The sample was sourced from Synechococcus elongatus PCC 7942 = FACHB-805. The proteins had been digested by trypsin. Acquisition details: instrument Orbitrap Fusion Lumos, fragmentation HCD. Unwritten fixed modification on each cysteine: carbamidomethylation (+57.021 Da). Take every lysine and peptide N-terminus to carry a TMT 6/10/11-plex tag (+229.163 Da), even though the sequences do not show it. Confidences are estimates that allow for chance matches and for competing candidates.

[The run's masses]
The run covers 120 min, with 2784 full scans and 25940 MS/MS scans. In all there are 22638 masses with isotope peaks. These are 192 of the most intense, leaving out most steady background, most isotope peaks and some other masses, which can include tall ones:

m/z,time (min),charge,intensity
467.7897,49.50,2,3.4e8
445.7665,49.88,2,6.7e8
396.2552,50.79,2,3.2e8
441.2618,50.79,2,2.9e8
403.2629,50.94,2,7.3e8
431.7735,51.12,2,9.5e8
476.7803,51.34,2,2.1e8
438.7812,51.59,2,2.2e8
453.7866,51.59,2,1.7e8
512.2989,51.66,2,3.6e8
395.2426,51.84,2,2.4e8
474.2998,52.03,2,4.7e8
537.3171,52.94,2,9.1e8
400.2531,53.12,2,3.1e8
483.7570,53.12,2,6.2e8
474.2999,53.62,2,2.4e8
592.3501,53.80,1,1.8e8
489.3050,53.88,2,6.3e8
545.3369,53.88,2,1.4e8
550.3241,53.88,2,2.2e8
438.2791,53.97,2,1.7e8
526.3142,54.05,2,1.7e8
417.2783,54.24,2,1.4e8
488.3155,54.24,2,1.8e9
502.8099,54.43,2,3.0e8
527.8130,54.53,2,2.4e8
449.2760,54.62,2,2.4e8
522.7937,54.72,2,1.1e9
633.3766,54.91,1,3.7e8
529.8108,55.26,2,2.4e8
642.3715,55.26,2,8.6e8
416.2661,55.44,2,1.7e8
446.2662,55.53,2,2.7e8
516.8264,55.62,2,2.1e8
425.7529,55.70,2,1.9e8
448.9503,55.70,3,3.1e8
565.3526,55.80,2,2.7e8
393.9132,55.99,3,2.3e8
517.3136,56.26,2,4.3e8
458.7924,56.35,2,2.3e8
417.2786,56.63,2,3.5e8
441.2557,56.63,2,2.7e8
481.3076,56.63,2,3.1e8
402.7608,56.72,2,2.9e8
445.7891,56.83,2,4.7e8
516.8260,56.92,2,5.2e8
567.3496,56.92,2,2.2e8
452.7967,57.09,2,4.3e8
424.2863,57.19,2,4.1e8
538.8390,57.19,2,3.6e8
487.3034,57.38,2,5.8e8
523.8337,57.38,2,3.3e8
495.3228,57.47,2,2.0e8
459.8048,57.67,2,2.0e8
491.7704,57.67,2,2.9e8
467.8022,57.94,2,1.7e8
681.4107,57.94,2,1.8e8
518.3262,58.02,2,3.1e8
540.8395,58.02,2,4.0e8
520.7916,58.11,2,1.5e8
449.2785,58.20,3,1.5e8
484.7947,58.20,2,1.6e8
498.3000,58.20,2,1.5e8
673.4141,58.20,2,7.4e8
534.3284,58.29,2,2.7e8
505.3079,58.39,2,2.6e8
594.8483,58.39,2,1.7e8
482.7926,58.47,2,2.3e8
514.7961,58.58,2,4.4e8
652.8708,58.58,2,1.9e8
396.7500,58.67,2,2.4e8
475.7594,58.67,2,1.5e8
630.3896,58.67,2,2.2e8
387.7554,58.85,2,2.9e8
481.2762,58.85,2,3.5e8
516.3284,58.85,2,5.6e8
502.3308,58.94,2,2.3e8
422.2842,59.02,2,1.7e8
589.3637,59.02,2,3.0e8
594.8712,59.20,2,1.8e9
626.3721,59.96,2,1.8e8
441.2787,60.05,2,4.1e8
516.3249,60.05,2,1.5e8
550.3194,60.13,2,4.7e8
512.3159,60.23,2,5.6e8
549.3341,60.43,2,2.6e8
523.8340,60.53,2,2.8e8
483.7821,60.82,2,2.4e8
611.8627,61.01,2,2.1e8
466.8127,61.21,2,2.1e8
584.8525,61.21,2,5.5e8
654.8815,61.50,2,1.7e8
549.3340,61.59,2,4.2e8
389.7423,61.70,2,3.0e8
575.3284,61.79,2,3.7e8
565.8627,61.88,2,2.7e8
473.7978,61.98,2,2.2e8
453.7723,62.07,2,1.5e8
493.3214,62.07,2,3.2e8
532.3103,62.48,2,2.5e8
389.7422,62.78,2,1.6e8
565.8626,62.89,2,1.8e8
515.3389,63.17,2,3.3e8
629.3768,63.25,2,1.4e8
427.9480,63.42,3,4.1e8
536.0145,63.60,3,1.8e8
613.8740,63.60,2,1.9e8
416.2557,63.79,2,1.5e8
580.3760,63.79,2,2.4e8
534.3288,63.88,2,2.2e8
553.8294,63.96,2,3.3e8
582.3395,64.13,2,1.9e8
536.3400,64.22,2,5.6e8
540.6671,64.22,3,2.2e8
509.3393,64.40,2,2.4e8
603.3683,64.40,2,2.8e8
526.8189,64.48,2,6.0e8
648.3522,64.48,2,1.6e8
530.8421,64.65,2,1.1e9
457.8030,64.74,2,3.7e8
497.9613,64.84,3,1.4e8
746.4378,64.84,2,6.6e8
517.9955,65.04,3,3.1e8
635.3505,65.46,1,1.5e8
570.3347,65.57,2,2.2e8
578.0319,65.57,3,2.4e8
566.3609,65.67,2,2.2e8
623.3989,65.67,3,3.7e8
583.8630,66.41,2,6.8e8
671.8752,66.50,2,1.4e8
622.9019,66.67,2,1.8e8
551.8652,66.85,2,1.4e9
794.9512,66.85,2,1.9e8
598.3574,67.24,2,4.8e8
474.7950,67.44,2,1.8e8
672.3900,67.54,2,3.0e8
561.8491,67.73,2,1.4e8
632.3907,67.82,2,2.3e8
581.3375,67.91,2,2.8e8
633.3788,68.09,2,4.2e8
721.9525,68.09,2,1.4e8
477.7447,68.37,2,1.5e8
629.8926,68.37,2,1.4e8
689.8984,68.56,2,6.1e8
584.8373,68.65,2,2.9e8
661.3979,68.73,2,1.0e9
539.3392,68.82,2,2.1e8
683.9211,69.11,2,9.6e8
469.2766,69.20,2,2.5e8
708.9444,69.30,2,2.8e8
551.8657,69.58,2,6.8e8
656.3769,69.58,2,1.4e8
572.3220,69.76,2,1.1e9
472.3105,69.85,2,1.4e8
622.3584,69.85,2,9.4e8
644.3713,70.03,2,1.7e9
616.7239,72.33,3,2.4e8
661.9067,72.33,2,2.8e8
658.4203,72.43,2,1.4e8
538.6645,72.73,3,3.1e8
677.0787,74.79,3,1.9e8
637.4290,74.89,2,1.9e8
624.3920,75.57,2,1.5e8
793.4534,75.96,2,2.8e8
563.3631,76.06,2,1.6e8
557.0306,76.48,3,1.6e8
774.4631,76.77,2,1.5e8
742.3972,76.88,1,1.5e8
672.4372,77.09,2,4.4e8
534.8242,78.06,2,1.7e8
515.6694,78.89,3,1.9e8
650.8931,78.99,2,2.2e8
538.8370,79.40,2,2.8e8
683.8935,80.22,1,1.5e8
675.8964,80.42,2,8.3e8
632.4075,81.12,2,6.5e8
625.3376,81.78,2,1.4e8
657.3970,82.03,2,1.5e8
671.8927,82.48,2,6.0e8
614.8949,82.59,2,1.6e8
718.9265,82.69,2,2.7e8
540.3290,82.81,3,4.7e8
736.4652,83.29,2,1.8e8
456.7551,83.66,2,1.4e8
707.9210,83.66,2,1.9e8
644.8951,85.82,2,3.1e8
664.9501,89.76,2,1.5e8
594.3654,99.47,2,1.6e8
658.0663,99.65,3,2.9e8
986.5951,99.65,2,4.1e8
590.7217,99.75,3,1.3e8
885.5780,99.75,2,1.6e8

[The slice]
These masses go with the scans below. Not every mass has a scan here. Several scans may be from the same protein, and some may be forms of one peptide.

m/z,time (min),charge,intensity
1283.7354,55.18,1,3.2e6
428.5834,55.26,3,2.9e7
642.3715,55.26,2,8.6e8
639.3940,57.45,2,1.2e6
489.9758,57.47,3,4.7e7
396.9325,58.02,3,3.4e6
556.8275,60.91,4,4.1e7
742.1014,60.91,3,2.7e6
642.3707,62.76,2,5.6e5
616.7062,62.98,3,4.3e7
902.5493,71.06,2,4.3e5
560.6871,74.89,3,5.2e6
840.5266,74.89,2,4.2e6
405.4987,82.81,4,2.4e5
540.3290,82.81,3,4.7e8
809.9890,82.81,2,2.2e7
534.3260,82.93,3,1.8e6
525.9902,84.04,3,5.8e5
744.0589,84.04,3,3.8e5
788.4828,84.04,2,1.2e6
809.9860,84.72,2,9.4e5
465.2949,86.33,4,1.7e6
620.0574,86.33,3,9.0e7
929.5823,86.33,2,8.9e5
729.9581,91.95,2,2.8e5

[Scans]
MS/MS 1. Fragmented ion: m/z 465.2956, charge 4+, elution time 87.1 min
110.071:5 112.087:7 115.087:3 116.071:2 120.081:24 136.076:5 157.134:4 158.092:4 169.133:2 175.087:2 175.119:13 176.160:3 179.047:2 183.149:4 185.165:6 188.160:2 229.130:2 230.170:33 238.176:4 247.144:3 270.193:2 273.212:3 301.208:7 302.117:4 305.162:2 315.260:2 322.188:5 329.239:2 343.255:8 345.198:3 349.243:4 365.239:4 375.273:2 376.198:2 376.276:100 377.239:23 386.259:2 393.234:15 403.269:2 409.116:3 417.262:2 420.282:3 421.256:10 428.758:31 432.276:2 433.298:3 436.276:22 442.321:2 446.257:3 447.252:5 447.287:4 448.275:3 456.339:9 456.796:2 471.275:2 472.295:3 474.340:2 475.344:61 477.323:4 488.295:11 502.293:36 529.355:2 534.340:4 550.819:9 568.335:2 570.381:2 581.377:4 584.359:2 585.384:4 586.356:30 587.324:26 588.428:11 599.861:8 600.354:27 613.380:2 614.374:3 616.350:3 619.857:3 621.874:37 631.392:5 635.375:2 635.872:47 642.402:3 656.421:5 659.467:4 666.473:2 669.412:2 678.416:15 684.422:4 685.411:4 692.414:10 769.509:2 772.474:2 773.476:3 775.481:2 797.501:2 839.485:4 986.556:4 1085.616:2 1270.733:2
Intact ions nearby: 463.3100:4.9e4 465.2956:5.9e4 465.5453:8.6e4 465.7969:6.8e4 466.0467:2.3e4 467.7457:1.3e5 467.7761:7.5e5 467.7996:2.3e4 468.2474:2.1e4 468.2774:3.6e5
Annotation: {"y1": 376.276, "y2": 475.344, "y2^2": 238.176, "y3": 588.428, "y4": 659.467, "b1": 343.255, "b2": 472.295, "b3": 587.324, "b5^2": 428.758, "b6^2": 502.293, "b7^2": 550.819, "b8^2": 600.354, "b9": 1270.733, "b9^2": 635.872, "b10^2": 692.414, "b5-17": 839.485, "b6-17": 986.556, "a1": 315.260, "internal IR": 270.193, "internal IRF": 417.262, "R-17 immonium": 112.087, "F immonium": 120.081, "intact tag": 230.170}
Rank 1: LEDIRFPVALVK [99%]
Protein: Ribulose bisphosphate carboxylase large chain (cbbL, Q31NB3)

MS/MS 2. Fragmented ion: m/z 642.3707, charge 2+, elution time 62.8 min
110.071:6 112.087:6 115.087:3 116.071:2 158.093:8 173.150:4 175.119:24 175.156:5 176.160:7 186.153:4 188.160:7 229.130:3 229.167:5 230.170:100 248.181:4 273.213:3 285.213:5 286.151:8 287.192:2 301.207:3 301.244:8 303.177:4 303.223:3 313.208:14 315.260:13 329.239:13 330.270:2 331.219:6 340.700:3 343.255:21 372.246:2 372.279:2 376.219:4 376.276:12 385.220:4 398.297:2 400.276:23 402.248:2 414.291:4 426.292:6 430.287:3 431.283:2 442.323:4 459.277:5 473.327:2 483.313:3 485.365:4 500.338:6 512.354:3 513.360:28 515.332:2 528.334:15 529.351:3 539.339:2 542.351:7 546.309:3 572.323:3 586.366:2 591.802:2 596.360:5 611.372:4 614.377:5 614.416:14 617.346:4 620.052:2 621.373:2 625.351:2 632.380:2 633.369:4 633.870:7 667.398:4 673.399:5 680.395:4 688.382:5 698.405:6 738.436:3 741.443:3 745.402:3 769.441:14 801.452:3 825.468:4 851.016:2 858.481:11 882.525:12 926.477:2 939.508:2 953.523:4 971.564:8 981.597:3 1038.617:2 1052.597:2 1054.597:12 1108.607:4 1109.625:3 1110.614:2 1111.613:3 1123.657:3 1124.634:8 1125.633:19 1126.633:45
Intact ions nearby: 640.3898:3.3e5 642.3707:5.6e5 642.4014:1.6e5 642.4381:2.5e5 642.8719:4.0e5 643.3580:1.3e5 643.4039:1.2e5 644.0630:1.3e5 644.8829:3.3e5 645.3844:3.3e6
Annotation: {"y1": 376.276, "y2": 539.339, "y3": 596.360, "y4": 667.398, "y5": 738.436, "y6": 825.468, "y7": 953.523, "b1": 331.219, "b2": 459.277, "b3": 546.309, "b4": 617.346, "b5": 688.382, "b6": 745.402, "a1": 303.223, "a2": 431.283, "prec-18^2": 633.369, "intact tag": 230.170}
Rank 1: TQSAAGYK [90%]
Protein: Ribulose bisphosphate carboxylase large chain (cbbL, Q31NB3)

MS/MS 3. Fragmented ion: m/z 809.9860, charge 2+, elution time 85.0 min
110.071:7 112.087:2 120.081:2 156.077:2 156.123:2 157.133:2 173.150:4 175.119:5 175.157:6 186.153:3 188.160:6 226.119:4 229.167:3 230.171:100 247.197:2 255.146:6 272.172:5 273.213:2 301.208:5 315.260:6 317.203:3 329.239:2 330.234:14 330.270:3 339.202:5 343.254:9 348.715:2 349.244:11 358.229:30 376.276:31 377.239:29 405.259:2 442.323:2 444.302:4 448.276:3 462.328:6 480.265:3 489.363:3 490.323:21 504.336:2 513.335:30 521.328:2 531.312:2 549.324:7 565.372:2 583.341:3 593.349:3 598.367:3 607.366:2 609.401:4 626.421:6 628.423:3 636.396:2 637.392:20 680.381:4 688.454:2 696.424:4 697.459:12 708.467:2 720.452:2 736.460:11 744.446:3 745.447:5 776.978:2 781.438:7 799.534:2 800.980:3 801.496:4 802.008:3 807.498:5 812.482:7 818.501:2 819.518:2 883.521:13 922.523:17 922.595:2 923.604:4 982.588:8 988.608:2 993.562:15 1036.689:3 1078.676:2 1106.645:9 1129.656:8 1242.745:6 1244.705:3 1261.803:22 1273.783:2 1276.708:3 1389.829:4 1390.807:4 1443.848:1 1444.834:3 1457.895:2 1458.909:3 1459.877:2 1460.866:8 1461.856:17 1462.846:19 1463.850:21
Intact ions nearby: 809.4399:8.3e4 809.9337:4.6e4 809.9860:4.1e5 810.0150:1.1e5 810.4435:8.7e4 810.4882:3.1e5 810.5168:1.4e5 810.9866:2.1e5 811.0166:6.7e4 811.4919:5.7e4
Annotation: {"y1": 376.276, "y2": 513.335, "y3": 626.421, "y4": 697.459, "y5": 812.482, "y6": 883.521, "y7": 982.588, "y8": 1129.656, "y9": 1242.745, "b1": 377.239, "b2": 490.323, "b3": 637.392, "b4": 736.460, "b5": 807.498, "b6": 922.523, "b7": 993.562, "b8": 1106.645, "a1": 349.244, "a2": 462.328, "a3": 609.401, "a4": 708.467, "prec-18^2": 800.980, "H immonium": 110.071, "F immonium": 120.081, "intact tag": 230.171}
Rank 1: FLFVADAIHK [99%]
Protein: Ribulose bisphosphate carboxylase large chain (cbbL, Q31NB3)

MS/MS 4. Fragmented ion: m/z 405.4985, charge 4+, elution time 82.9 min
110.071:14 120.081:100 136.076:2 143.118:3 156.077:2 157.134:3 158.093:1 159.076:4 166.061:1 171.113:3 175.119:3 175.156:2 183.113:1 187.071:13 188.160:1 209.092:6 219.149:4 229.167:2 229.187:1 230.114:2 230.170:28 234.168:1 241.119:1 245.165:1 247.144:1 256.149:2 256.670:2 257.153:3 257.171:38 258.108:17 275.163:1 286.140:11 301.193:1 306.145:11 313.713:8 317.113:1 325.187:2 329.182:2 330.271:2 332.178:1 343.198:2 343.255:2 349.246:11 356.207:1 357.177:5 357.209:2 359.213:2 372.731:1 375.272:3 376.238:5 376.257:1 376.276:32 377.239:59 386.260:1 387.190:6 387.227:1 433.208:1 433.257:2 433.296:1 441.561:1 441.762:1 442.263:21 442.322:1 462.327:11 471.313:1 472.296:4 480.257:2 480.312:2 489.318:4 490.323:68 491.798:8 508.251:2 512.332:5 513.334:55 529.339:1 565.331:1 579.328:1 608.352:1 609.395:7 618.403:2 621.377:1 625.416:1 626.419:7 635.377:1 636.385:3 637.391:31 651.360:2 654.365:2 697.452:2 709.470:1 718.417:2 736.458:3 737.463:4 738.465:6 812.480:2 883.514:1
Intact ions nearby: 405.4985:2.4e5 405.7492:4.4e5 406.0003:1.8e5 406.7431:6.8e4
Same neutral mass as scan 3, at another charge, but 2 min earlier. Recurring here: scan 3's b3, b4, y1, y2, y3, y4, y5 and y6.
Annotation: {"y1": 376.276, "y2": 513.334, "y2^2": 257.171, "y3": 626.419, "y3^2": 313.713, "y4": 697.452, "y5": 812.480, "y6": 883.514, "y6^2": 442.263, "y7^2": 491.798, "y8^2": 565.331, "b1": 377.239, "b2": 490.323, "b3": 637.391, "b4": 736.458, "y6-18^2": 433.257, "a1": 349.246, "a2": 462.327, "a3": 609.395, "internal VA-28": 143.118, "internal AD-28": 159.076, "internal VA": 171.113, "internal AD": 187.071, "internal FV-28": 219.149, "internal FV": 247.144, "internal ADA": 258.108, "internal VAD": 286.140, "internal VADA": 357.177, "internal FVAD": 433.208, "H immonium": 110.071, "F immonium": 120.081, "intact tag": 230.170}
Rank 1: FLFVADAIHK [99%]
Protein: Ribulose bisphosphate carboxylase large chain (cbbL, Q31NB3)

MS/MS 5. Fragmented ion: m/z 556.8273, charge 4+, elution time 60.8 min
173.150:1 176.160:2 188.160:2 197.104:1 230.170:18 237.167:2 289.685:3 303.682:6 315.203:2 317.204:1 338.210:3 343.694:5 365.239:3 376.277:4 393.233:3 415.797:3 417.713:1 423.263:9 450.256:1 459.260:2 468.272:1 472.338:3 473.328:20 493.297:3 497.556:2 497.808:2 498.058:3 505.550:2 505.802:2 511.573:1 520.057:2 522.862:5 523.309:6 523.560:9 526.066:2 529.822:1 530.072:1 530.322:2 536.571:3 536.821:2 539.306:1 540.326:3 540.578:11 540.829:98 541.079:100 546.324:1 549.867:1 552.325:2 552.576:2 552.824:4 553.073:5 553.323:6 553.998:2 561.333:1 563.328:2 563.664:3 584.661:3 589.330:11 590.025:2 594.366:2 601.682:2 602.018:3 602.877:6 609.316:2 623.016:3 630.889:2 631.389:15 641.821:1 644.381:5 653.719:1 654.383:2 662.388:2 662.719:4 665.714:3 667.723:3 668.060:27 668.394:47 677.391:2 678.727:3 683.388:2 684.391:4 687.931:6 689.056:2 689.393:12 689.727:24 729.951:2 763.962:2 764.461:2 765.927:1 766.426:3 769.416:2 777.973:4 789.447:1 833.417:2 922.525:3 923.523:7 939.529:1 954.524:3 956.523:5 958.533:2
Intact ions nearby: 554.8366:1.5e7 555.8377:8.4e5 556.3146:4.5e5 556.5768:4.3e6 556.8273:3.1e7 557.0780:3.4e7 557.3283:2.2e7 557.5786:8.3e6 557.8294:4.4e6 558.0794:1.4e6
Annotation: {"y1": 376.277, "y2": 473.328, "y2^2": 237.167, "y3^2": 415.797, "y4^2": 472.338, "y5^2": 522.862, "y6^2": 602.877, "y7^2": 631.389, "y8^2": 687.931, "b1": 393.233, "b2": 450.256, "b3^2": 303.682, "b11^3": 584.661, "y6-17^2": 594.366, "b3-17": 589.330, "b4-17^2": 343.694, "b5-17": 833.417, "a1": 365.239, "prec-64^4": 540.829, "prec-18^4": 552.325, "prec-17^4": 552.576, "intact tag": 230.170, "prec-64^4 M+1": 541.079, "prec-17^4 M+1": 552.824, "prec-17^4 M+2": 553.073, "prec-17^4 M+3": 553.323}
Rank 1: YGRPM(+15.99)LGCTIKPK [99%]
Protein: Ribulose bisphosphate carboxylase large chain (cbbL, Q31NB3)

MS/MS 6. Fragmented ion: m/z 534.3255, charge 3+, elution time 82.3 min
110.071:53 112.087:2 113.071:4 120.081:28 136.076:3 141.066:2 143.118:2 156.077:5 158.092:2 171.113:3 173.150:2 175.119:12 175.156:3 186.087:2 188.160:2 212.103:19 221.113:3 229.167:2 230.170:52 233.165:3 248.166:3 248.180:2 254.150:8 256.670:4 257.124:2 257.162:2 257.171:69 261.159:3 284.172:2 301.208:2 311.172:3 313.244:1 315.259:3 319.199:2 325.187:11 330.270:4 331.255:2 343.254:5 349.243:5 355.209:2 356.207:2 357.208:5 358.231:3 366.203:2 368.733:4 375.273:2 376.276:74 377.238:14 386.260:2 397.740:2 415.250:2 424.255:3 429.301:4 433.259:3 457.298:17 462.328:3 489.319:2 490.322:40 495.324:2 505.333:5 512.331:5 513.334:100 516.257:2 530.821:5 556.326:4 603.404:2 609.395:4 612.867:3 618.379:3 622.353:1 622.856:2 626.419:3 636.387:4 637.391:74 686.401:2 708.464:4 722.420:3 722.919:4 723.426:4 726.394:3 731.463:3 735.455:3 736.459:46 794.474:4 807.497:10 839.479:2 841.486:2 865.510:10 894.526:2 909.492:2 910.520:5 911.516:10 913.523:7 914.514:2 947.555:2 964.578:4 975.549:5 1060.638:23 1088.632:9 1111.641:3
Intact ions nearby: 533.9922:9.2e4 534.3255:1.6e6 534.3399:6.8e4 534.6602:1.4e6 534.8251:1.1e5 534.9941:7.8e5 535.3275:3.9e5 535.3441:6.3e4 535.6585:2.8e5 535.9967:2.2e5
Relative to scan 3, the neutral mass is about 18.00 Da lighter. Recurring here: scan 3's b1, b2, b3, b4, b5, y1, y2 and y3. Shifted by that mass: that scan's b7 to 975.549, b8 to 1088.632, y5 to 794.474, y6 to 865.510, y7 to 964.578.
Annotation: {"y1": 376.276, "y2": 513.334, "y2^2": 257.171, "y3": 626.419, "y5": 794.474, "y5^2": 397.740, "y6": 865.510, "y6^2": 433.259, "y7": 964.578, "y8": 1111.641, "y8^2": 556.326, "y9^2": 612.867, "b1": 377.238, "b2": 490.322, "b3": 637.391, "b4": 736.459, "b5": 807.497, "b7": 975.549, "b8": 1088.632, "y2-18": 495.324, "y6-18^2": 424.255, "y7-17": 947.555, "a2": 462.328, "a3": 609.395, "a4": 708.464, "a8": 1060.638, "internal VA-28": 143.118, "internal VA": 171.113, "internal LF-28": 233.165, "internal LF": 261.159, "H immonium": 110.071, "F immonium": 120.081, "intact tag": 230.170}
Rank 1: FLFVAD(-18.01)AIHK [90%]
Protein: Ribulose bisphosphate carboxylase large chain (cbbL, Q31NB3)

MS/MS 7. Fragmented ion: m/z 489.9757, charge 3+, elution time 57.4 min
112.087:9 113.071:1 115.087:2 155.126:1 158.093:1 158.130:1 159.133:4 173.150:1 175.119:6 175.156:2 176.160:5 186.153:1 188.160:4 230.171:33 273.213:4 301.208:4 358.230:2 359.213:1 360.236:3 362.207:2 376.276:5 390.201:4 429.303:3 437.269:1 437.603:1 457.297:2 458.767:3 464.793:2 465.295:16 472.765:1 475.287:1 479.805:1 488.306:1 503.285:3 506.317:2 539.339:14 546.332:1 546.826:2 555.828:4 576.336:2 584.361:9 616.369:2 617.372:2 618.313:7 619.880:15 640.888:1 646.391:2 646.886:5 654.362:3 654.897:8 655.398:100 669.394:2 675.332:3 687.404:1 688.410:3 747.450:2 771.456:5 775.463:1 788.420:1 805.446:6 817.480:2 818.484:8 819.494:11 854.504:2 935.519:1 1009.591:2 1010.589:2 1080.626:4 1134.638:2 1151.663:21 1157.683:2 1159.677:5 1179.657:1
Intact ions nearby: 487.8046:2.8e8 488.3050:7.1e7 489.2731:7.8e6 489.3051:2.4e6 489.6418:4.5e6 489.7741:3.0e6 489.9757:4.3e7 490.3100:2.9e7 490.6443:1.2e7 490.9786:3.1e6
Annotation: {"y1": 376.276, "y2": 539.339, "y3": 654.362, "y4^2": 506.317, "y6^2": 584.361, "b1": 301.208, "b2": 358.230, "b3": 457.297, "b5^2": 465.295, "b6^2": 546.826, "a1": 273.213, "a3": 429.303, "intact tag": 230.171}
Rank 1: AGVKDYK [99%]
Protein: Ribulose bisphosphate carboxylase large chain (cbbL, Q31NB3)

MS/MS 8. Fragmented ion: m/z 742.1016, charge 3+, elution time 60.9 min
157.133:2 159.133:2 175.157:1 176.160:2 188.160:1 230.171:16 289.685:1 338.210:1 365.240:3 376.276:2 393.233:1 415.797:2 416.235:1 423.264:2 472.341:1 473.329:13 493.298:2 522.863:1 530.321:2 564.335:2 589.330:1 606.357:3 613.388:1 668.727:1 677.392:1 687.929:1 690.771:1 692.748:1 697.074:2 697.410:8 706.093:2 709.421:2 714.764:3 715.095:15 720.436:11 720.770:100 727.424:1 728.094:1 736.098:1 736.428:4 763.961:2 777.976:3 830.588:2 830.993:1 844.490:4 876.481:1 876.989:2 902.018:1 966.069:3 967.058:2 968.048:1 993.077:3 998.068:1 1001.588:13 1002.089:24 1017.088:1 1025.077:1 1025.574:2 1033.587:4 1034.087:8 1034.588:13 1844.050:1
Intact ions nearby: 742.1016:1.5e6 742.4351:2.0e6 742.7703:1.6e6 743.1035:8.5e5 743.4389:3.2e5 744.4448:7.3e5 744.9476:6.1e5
Same neutral mass as scan 5, in a different charge state and at about the same time. The peaks in common include that scan's b1, y1, y2, y3^2, y4^2, y5^2 and y8^2.
Annotation: {"y1": 376.276, "y2": 473.329, "y3": 830.588, "y3^2": 415.797, "y4^2": 472.341, "y5^2": 522.863, "y8^2": 687.929, "b1": 393.233, "b3": 606.357, "b11^2": 876.481, "b3-17": 589.330, "a1": 365.240, "prec-64^3": 720.770, "prec-18^3": 736.098, "prec-17^3": 736.428, "intact tag": 230.171, "b11^2 M+1": 876.989}
Rank 1: YGRPM(+15.99)LGCTIKPK [90%]
Protein: Ribulose bisphosphate carboxylase large chain (cbbL, Q31NB3)

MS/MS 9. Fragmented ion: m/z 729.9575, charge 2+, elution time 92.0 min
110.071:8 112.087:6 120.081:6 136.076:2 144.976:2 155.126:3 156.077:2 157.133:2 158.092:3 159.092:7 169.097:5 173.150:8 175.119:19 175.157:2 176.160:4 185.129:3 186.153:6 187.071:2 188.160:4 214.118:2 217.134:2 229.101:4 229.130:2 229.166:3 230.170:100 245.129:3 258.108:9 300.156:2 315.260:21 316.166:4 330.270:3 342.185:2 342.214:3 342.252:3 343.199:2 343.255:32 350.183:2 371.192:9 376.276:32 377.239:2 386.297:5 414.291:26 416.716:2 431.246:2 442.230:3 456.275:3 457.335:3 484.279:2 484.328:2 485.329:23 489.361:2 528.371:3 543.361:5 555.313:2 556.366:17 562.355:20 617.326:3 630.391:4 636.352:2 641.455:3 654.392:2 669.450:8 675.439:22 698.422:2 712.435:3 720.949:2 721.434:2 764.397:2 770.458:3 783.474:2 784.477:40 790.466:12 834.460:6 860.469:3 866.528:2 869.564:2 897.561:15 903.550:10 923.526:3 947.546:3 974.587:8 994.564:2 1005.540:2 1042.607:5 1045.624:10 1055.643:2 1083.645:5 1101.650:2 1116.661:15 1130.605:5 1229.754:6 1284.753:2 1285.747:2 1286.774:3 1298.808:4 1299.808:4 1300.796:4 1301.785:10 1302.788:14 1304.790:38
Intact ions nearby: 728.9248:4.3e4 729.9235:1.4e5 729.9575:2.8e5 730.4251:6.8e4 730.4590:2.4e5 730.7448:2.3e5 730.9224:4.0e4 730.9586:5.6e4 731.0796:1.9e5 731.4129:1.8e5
Annotation: {"y1": 376.276, "y2": 562.355, "y3": 675.439, "y4": 790.466, "y5": 903.550, "y6": 974.587, "y7": 1045.624, "y8": 1116.661, "b1": 343.255, "b2": 414.291, "b3": 485.329, "b4": 556.366, "b5": 669.450, "b6": 784.477, "b7": 897.561, "b8": 1083.645, "a1": 315.260, "a2": 386.297, "a3": 457.335, "a4": 528.371, "a5": 641.455, "a7": 869.564, "a8": 1055.643, "prec-18^2": 720.949, "internal AL-28": 157.133, "internal AL": 185.129, "internal AAA": 214.118, "internal ALD": 300.156, "internal AALD": 371.192, "W immonium": 159.092, "intact tag": 230.170}
Rank 1: LAAALDLWK [99%]
Protein: Ribulose bisphosphate carboxylase large chain (cbbL, Q31NB3)

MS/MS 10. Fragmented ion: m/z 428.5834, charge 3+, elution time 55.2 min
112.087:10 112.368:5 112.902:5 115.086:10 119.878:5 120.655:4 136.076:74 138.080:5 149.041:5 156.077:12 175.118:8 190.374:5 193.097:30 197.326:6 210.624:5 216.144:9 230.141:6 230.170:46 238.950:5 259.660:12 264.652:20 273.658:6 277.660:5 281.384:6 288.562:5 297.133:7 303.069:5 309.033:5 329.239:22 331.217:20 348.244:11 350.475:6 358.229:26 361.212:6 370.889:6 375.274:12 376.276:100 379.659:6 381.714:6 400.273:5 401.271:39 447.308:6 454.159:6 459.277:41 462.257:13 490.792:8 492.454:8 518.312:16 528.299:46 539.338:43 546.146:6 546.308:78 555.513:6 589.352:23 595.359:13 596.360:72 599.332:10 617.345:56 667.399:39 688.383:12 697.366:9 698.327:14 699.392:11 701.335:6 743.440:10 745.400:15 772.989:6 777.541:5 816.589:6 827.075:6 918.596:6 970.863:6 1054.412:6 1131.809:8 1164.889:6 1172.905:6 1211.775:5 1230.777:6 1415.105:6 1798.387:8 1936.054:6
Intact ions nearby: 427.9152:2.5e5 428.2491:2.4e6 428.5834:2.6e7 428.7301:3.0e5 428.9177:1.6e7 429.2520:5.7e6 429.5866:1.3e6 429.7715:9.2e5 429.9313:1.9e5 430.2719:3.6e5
The same neutral mass as scan 2, at another charge, but 8 min earlier. Recurring here: scan 2's b3, b4, b5, b6, y1, y2, y3 and y4.
Annotation: {"y1": 376.276, "y2": 539.338, "y3": 596.360, "y4": 667.399, "b1": 331.217, "b2": 459.277, "b3": 546.308, "b4": 617.345, "b5": 688.383, "b6": 745.400, "b3-18": 528.299, "b4-18": 599.332, "a3": 518.312, "a4": 589.352, "Y immonium": 136.076, "intact tag": 230.170}
Rank 1: TQSAAGYK [99%]
Protein: Ribulose bisphosphate carboxylase large chain (cbbL, Q31NB3)

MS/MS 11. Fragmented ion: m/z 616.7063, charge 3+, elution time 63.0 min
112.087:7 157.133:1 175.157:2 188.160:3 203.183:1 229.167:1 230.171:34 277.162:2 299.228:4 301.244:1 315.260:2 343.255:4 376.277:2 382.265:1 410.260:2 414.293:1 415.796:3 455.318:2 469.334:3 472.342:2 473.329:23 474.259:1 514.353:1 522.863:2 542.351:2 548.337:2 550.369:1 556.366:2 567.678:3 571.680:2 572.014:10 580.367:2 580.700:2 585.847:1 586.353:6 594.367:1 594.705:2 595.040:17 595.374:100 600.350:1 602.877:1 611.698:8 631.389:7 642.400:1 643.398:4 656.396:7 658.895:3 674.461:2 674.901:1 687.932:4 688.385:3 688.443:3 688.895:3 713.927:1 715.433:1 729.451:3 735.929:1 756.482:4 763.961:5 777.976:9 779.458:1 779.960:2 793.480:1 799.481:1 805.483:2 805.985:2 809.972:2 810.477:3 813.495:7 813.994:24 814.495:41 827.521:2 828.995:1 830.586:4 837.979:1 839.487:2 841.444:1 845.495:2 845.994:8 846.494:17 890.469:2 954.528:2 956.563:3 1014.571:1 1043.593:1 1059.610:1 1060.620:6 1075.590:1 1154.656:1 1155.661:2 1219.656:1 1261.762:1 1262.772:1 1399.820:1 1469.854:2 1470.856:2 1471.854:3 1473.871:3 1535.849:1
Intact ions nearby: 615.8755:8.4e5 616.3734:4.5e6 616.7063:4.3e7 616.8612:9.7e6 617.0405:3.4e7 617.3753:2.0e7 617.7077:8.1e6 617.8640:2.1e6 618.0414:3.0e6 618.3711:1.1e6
Relative to scan 5, this peptide measures about 376.18 Da lighter. Shared peaks include that scan's y1, y2, y3^2, y4^2, y5^2, y6^2, y7^2 and y8^2.
Annotation: {"y1": 376.277, "y2": 473.329, "y3": 830.586, "y3^2": 415.796, "y4^2": 472.342, "y5^2": 522.863, "y6^2": 602.877, "y7": 1261.762, "y7^2": 631.389, "y8^2": 687.932, "b2": 474.259, "b8^2": 688.385, "y2-18": 455.318, "y5-17^2": 514.353, "y6-17^2": 594.367, "b2-64": 410.260, "b4-64": 580.367, "b6-64": 841.444, "b7-64": 954.528, "a1": 299.228, "prec-64^3": 595.374, "intact tag": 230.171, "y8^2 M+1": 688.443, "b8^2 M+1": 688.895, "y7 M+1": 1262.772}
Rank 1: PM(+15.99)LGCTIKPK [80%] or P(+15.99)MLGCTIKPK [10%]
Protein: Ribulose bisphosphate carboxylase large chain (cbbL, Q31NB3)

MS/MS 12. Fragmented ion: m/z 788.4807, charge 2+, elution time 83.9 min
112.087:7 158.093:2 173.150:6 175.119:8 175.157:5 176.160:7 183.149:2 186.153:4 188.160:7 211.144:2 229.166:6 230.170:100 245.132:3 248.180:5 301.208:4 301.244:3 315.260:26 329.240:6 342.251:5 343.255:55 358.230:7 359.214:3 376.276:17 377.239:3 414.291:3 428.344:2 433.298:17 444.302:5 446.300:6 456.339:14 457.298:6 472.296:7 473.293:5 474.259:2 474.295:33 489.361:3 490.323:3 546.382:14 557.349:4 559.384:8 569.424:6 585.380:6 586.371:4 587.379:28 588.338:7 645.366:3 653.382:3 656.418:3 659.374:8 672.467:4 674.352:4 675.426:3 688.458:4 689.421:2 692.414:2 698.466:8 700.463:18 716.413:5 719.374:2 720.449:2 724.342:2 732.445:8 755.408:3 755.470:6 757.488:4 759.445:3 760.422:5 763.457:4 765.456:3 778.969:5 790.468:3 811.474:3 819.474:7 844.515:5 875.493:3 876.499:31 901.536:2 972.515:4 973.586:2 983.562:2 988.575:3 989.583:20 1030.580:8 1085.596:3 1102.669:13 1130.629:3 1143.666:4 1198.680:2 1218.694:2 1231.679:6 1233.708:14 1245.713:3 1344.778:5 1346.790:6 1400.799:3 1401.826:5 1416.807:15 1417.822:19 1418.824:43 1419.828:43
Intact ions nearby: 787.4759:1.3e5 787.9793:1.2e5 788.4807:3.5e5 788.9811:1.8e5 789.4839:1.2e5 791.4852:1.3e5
Annotation: {"y1": 376.276, "y2": 433.298, "y3": 546.382, "y4": 675.426, "y5": 732.445, "y6": 819.474, "y7": 876.499, "y8": 989.583, "y9": 1102.669, "y10": 1233.708, "b1": 343.255, "b2": 474.295, "b3": 587.379, "b4": 700.463, "b5": 757.488, "b6": 844.515, "b7": 901.536, "b8": 1030.580, "b9": 1143.666, "a1": 315.260, "a2": 446.300, "a3": 559.384, "a4": 672.467, "intact tag": 230.170}
Rank 1: LMLLGSGELGK [99%]
Protein: Formate-dependent phosphoribosylglycinamide formyltransferase (purT, Q31QP9)

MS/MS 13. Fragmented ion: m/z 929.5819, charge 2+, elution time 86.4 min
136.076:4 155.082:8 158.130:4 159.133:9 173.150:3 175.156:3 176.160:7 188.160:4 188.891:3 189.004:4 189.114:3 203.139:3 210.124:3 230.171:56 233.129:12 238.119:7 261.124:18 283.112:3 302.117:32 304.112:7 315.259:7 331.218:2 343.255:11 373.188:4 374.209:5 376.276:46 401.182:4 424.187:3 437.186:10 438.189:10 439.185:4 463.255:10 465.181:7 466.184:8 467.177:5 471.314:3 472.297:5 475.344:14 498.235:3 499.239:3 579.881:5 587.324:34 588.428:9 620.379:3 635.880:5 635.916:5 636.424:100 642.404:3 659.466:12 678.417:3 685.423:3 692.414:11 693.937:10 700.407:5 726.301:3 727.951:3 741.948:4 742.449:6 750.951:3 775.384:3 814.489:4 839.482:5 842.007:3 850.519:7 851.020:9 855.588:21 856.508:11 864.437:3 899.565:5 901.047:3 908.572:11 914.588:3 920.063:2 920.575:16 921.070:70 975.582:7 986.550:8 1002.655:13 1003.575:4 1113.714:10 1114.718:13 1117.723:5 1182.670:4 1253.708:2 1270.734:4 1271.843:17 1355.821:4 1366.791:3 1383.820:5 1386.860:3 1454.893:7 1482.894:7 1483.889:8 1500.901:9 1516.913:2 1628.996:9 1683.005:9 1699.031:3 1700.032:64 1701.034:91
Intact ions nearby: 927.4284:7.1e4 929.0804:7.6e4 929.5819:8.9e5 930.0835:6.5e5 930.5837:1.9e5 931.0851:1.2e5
Same neutral mass as scan 1, at another charge. The peaks in common include scan 1's b2, b3, b9, b10^2, y1, y2, y3 and y4.
Annotation: {"y1": 376.276, "y2": 475.344, "y3": 588.428, "y4": 659.466, "y6": 855.588, "y7": 1002.655, "y8^2": 579.881, "y9": 1271.843, "y9^2": 636.424, "y10": 1386.860, "y10^2": 693.937, "b1": 343.255, "b2": 472.297, "b3": 587.324, "b4": 700.407, "b5": 856.508, "b6": 1003.575, "b9": 1270.734, "b10": 1383.820, "b10^2": 692.414, "b11": 1482.894, "b11^2": 741.948, "y10-17^2": 685.423, "b5-17": 839.482, "b6-17": 986.550, "b8-17": 1182.670, "b9-17": 1253.708, "b10-17": 1366.791, "a1": 315.259, "a6": 975.582, "a10": 1355.821, "a11": 1454.893, "prec-18^2": 920.575, "prec-17^2": 921.070, "intact tag": 230.171, "b11^2 M+1": 742.449, "b11 M+1": 1483.889}
Rank 1: LEDIRFPVALVK [99%]
Protein: Ribulose bisphosphate carboxylase large chain (cbbL, Q31NB3)

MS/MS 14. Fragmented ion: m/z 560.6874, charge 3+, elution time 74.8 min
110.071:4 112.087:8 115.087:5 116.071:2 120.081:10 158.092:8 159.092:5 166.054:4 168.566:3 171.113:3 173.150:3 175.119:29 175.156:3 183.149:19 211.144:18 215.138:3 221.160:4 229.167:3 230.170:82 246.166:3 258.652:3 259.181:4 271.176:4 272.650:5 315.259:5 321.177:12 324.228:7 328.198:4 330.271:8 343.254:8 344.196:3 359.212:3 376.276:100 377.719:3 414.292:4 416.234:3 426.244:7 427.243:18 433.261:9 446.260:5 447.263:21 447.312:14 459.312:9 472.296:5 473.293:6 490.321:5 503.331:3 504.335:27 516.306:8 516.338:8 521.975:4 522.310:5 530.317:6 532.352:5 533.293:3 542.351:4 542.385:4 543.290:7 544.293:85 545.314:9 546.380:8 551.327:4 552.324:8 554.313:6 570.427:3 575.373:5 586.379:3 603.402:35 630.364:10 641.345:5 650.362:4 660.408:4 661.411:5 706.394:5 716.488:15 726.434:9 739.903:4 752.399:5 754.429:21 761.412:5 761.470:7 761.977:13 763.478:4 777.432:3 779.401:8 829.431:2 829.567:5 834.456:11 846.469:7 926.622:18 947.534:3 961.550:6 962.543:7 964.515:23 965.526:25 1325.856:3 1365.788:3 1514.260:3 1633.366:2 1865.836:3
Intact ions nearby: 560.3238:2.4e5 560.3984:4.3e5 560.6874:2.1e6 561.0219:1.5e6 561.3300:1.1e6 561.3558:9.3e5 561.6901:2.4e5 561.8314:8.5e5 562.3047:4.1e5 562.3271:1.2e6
Annotation: {"y1": 376.276, "y2": 504.335, "y3": 603.402, "y4": 716.488, "y5": 829.567, "y6": 926.622, "b1": 359.212, "b2": 416.234, "b3": 544.293, "b4": 641.345, "b5": 754.429, "y3-17": 586.379, "b6-17": 834.456, "b7-17": 947.534, "a5": 726.434, "internal LPL": 324.228, "intact tag": 230.170}
Rank 1: EGQPLPLIVQK [99%]
Protein: Arginine--tRNA ligase (argS, Q8KPU9)

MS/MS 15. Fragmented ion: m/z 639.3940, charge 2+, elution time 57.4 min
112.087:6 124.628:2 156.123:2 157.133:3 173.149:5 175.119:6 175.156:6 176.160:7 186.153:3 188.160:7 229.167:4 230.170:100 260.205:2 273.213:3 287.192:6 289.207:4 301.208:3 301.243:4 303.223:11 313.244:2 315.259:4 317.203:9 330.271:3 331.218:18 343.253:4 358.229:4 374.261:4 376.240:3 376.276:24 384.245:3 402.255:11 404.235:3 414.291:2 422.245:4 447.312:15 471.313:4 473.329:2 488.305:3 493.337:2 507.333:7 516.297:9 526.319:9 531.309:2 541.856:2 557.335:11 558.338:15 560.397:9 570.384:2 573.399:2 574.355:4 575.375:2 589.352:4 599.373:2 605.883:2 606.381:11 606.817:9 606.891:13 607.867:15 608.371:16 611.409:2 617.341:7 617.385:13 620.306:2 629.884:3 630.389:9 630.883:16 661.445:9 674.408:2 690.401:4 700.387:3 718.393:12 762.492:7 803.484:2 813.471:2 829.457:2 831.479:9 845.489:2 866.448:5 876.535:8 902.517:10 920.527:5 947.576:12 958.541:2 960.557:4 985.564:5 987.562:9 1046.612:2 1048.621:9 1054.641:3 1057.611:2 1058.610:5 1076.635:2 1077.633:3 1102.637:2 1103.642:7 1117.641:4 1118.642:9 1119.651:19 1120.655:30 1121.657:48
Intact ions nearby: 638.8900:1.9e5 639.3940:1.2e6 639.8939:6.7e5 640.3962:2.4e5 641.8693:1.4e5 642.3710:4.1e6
Annotation: {"y1": 376.276, "y2": 447.312, "y3": 560.397, "y4": 661.445, "y5": 762.492, "y6": 876.535, "y7": 947.576, "b1": 331.218, "b2": 402.255, "b3": 516.297, "b4": 617.341, "b5": 718.393, "b6": 831.479, "b7": 902.517, "b2-18": 384.245, "b5-18": 700.387, "b6-18": 813.471, "a1": 303.223, "a2": 374.261, "a3": 488.305, "a4": 589.352, "a5": 690.401, "a6": 803.484, "prec-18^2": 630.389, "prec-17^2": 630.883, "intact tag": 230.170}
Rank 1: TANTTLAK [99%]
Protein: Ribulose bisphosphate carboxylase large chain (cbbL, Q31NB3)

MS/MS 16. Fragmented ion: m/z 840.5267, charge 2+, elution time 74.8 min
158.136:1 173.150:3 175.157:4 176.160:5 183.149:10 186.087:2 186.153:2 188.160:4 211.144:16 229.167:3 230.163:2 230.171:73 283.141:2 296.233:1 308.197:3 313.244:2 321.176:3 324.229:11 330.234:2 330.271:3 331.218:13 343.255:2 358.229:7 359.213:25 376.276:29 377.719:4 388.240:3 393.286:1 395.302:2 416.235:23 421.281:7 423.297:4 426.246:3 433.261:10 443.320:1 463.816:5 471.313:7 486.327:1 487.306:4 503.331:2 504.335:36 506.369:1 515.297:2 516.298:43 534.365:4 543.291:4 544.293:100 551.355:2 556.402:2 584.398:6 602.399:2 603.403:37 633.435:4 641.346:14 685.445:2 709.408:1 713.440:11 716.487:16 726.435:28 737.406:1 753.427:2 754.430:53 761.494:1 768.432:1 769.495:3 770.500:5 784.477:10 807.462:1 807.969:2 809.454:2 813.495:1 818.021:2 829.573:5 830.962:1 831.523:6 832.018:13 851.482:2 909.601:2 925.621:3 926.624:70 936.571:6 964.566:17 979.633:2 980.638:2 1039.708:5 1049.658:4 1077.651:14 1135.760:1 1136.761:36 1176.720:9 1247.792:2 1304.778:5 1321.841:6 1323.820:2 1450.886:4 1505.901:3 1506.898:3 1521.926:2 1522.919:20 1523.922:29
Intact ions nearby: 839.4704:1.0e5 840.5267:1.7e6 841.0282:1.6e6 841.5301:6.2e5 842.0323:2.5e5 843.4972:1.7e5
Same neutral mass as scan 14, in a different charge state and at about the same time. Shared peaks include that scan's b4, b5, y1, y2, y3, y4, y5 and y6.
Annotation: {"y1": 376.276, "y2": 504.335, "y3": 603.403, "y4": 716.487, "y5": 829.573, "y6": 926.624, "y6^2": 463.816, "y7": 1039.708, "y8": 1136.761, "y10": 1321.841, "b1": 359.213, "b2": 416.235, "b3": 544.293, "b4": 641.346, "b5": 754.430, "b6": 851.482, "b7": 964.566, "b8": 1077.651, "b9": 1176.720, "b10": 1304.778, "y2-18": 486.327, "y2-17": 487.306, "y6-17": 909.601, "y9-17": 1247.792, "b5-17": 737.406, "a1": 331.218, "a2": 388.240, "a3": 516.298, "a5": 726.435, "a7": 936.571, "a8": 1049.658, "prec-18^2": 831.523, "prec-17^2": 832.018, "internal PL-28": 183.149, "internal GQ": 186.087, "internal PL": 211.144, "internal GQP": 283.141, "internal PLP": 308.197, "internal LPL": 324.229, "internal PLPL": 421.281, "internal PLIV": 423.297, "internal PLPLI": 534.365, "internal PLIVQ": 551.355, "internal PLPLIV": 633.435, "intact tag": 230.171}
Rank 1: EGQPLPLIVQK [99%]
Protein: Arginine--tRNA ligase (argS, Q8KPU9)

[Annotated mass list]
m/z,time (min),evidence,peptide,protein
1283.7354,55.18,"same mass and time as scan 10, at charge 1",TQSAAGYK,cbbL
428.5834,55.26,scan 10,TQSAAGYK,cbbL
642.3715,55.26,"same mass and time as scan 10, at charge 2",TQSAAGYK,cbbL
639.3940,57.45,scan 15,TANTTLAK,cbbL
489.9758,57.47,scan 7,AGVKDYK,cbbL
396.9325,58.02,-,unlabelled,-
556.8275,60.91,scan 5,YGRPM(+15.99)LGCTIKPK,cbbL
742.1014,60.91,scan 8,YGRPM(+15.99)LGCTIKPK,cbbL
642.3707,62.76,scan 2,TQSAAGYK,cbbL
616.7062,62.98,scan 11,PM(+15.99)LGCTIKPK (site uncertain),cbbL
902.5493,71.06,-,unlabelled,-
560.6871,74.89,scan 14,EGQPLPLIVQK,argS
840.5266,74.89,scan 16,EGQPLPLIVQK,argS
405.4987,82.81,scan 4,FLFVADAIHK,cbbL
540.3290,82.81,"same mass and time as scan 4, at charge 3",FLFVADAIHK,cbbL
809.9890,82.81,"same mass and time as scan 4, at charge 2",FLFVADAIHK,cbbL
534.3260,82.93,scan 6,FLFVAD(-18.01)AIHK,cbbL
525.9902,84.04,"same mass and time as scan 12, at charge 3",LMLLGSGELGK,purT
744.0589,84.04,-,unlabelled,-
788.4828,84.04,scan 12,LMLLGSGELGK,purT
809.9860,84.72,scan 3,FLFVADAIHK,cbbL
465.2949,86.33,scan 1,LEDIRFPVALVK,cbbL
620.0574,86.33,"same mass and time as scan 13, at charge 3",LEDIRFPVALVK,cbbL
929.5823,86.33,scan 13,LEDIRFPVALVK,cbbL
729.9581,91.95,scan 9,LAAALDLWK,cbbL

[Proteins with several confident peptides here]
- Scans 1, 2, 3, 4, 5, 6, 7, 8, 9, 10, 11, 13 and 15: 8 peptides of Ribulose bisphosphate carboxylase large chain (cbbL, Q31NB3). These scans cover residues 4-18, 132-143, 162-174, 215-224, 272-279 and 452-460 of its 472 residues.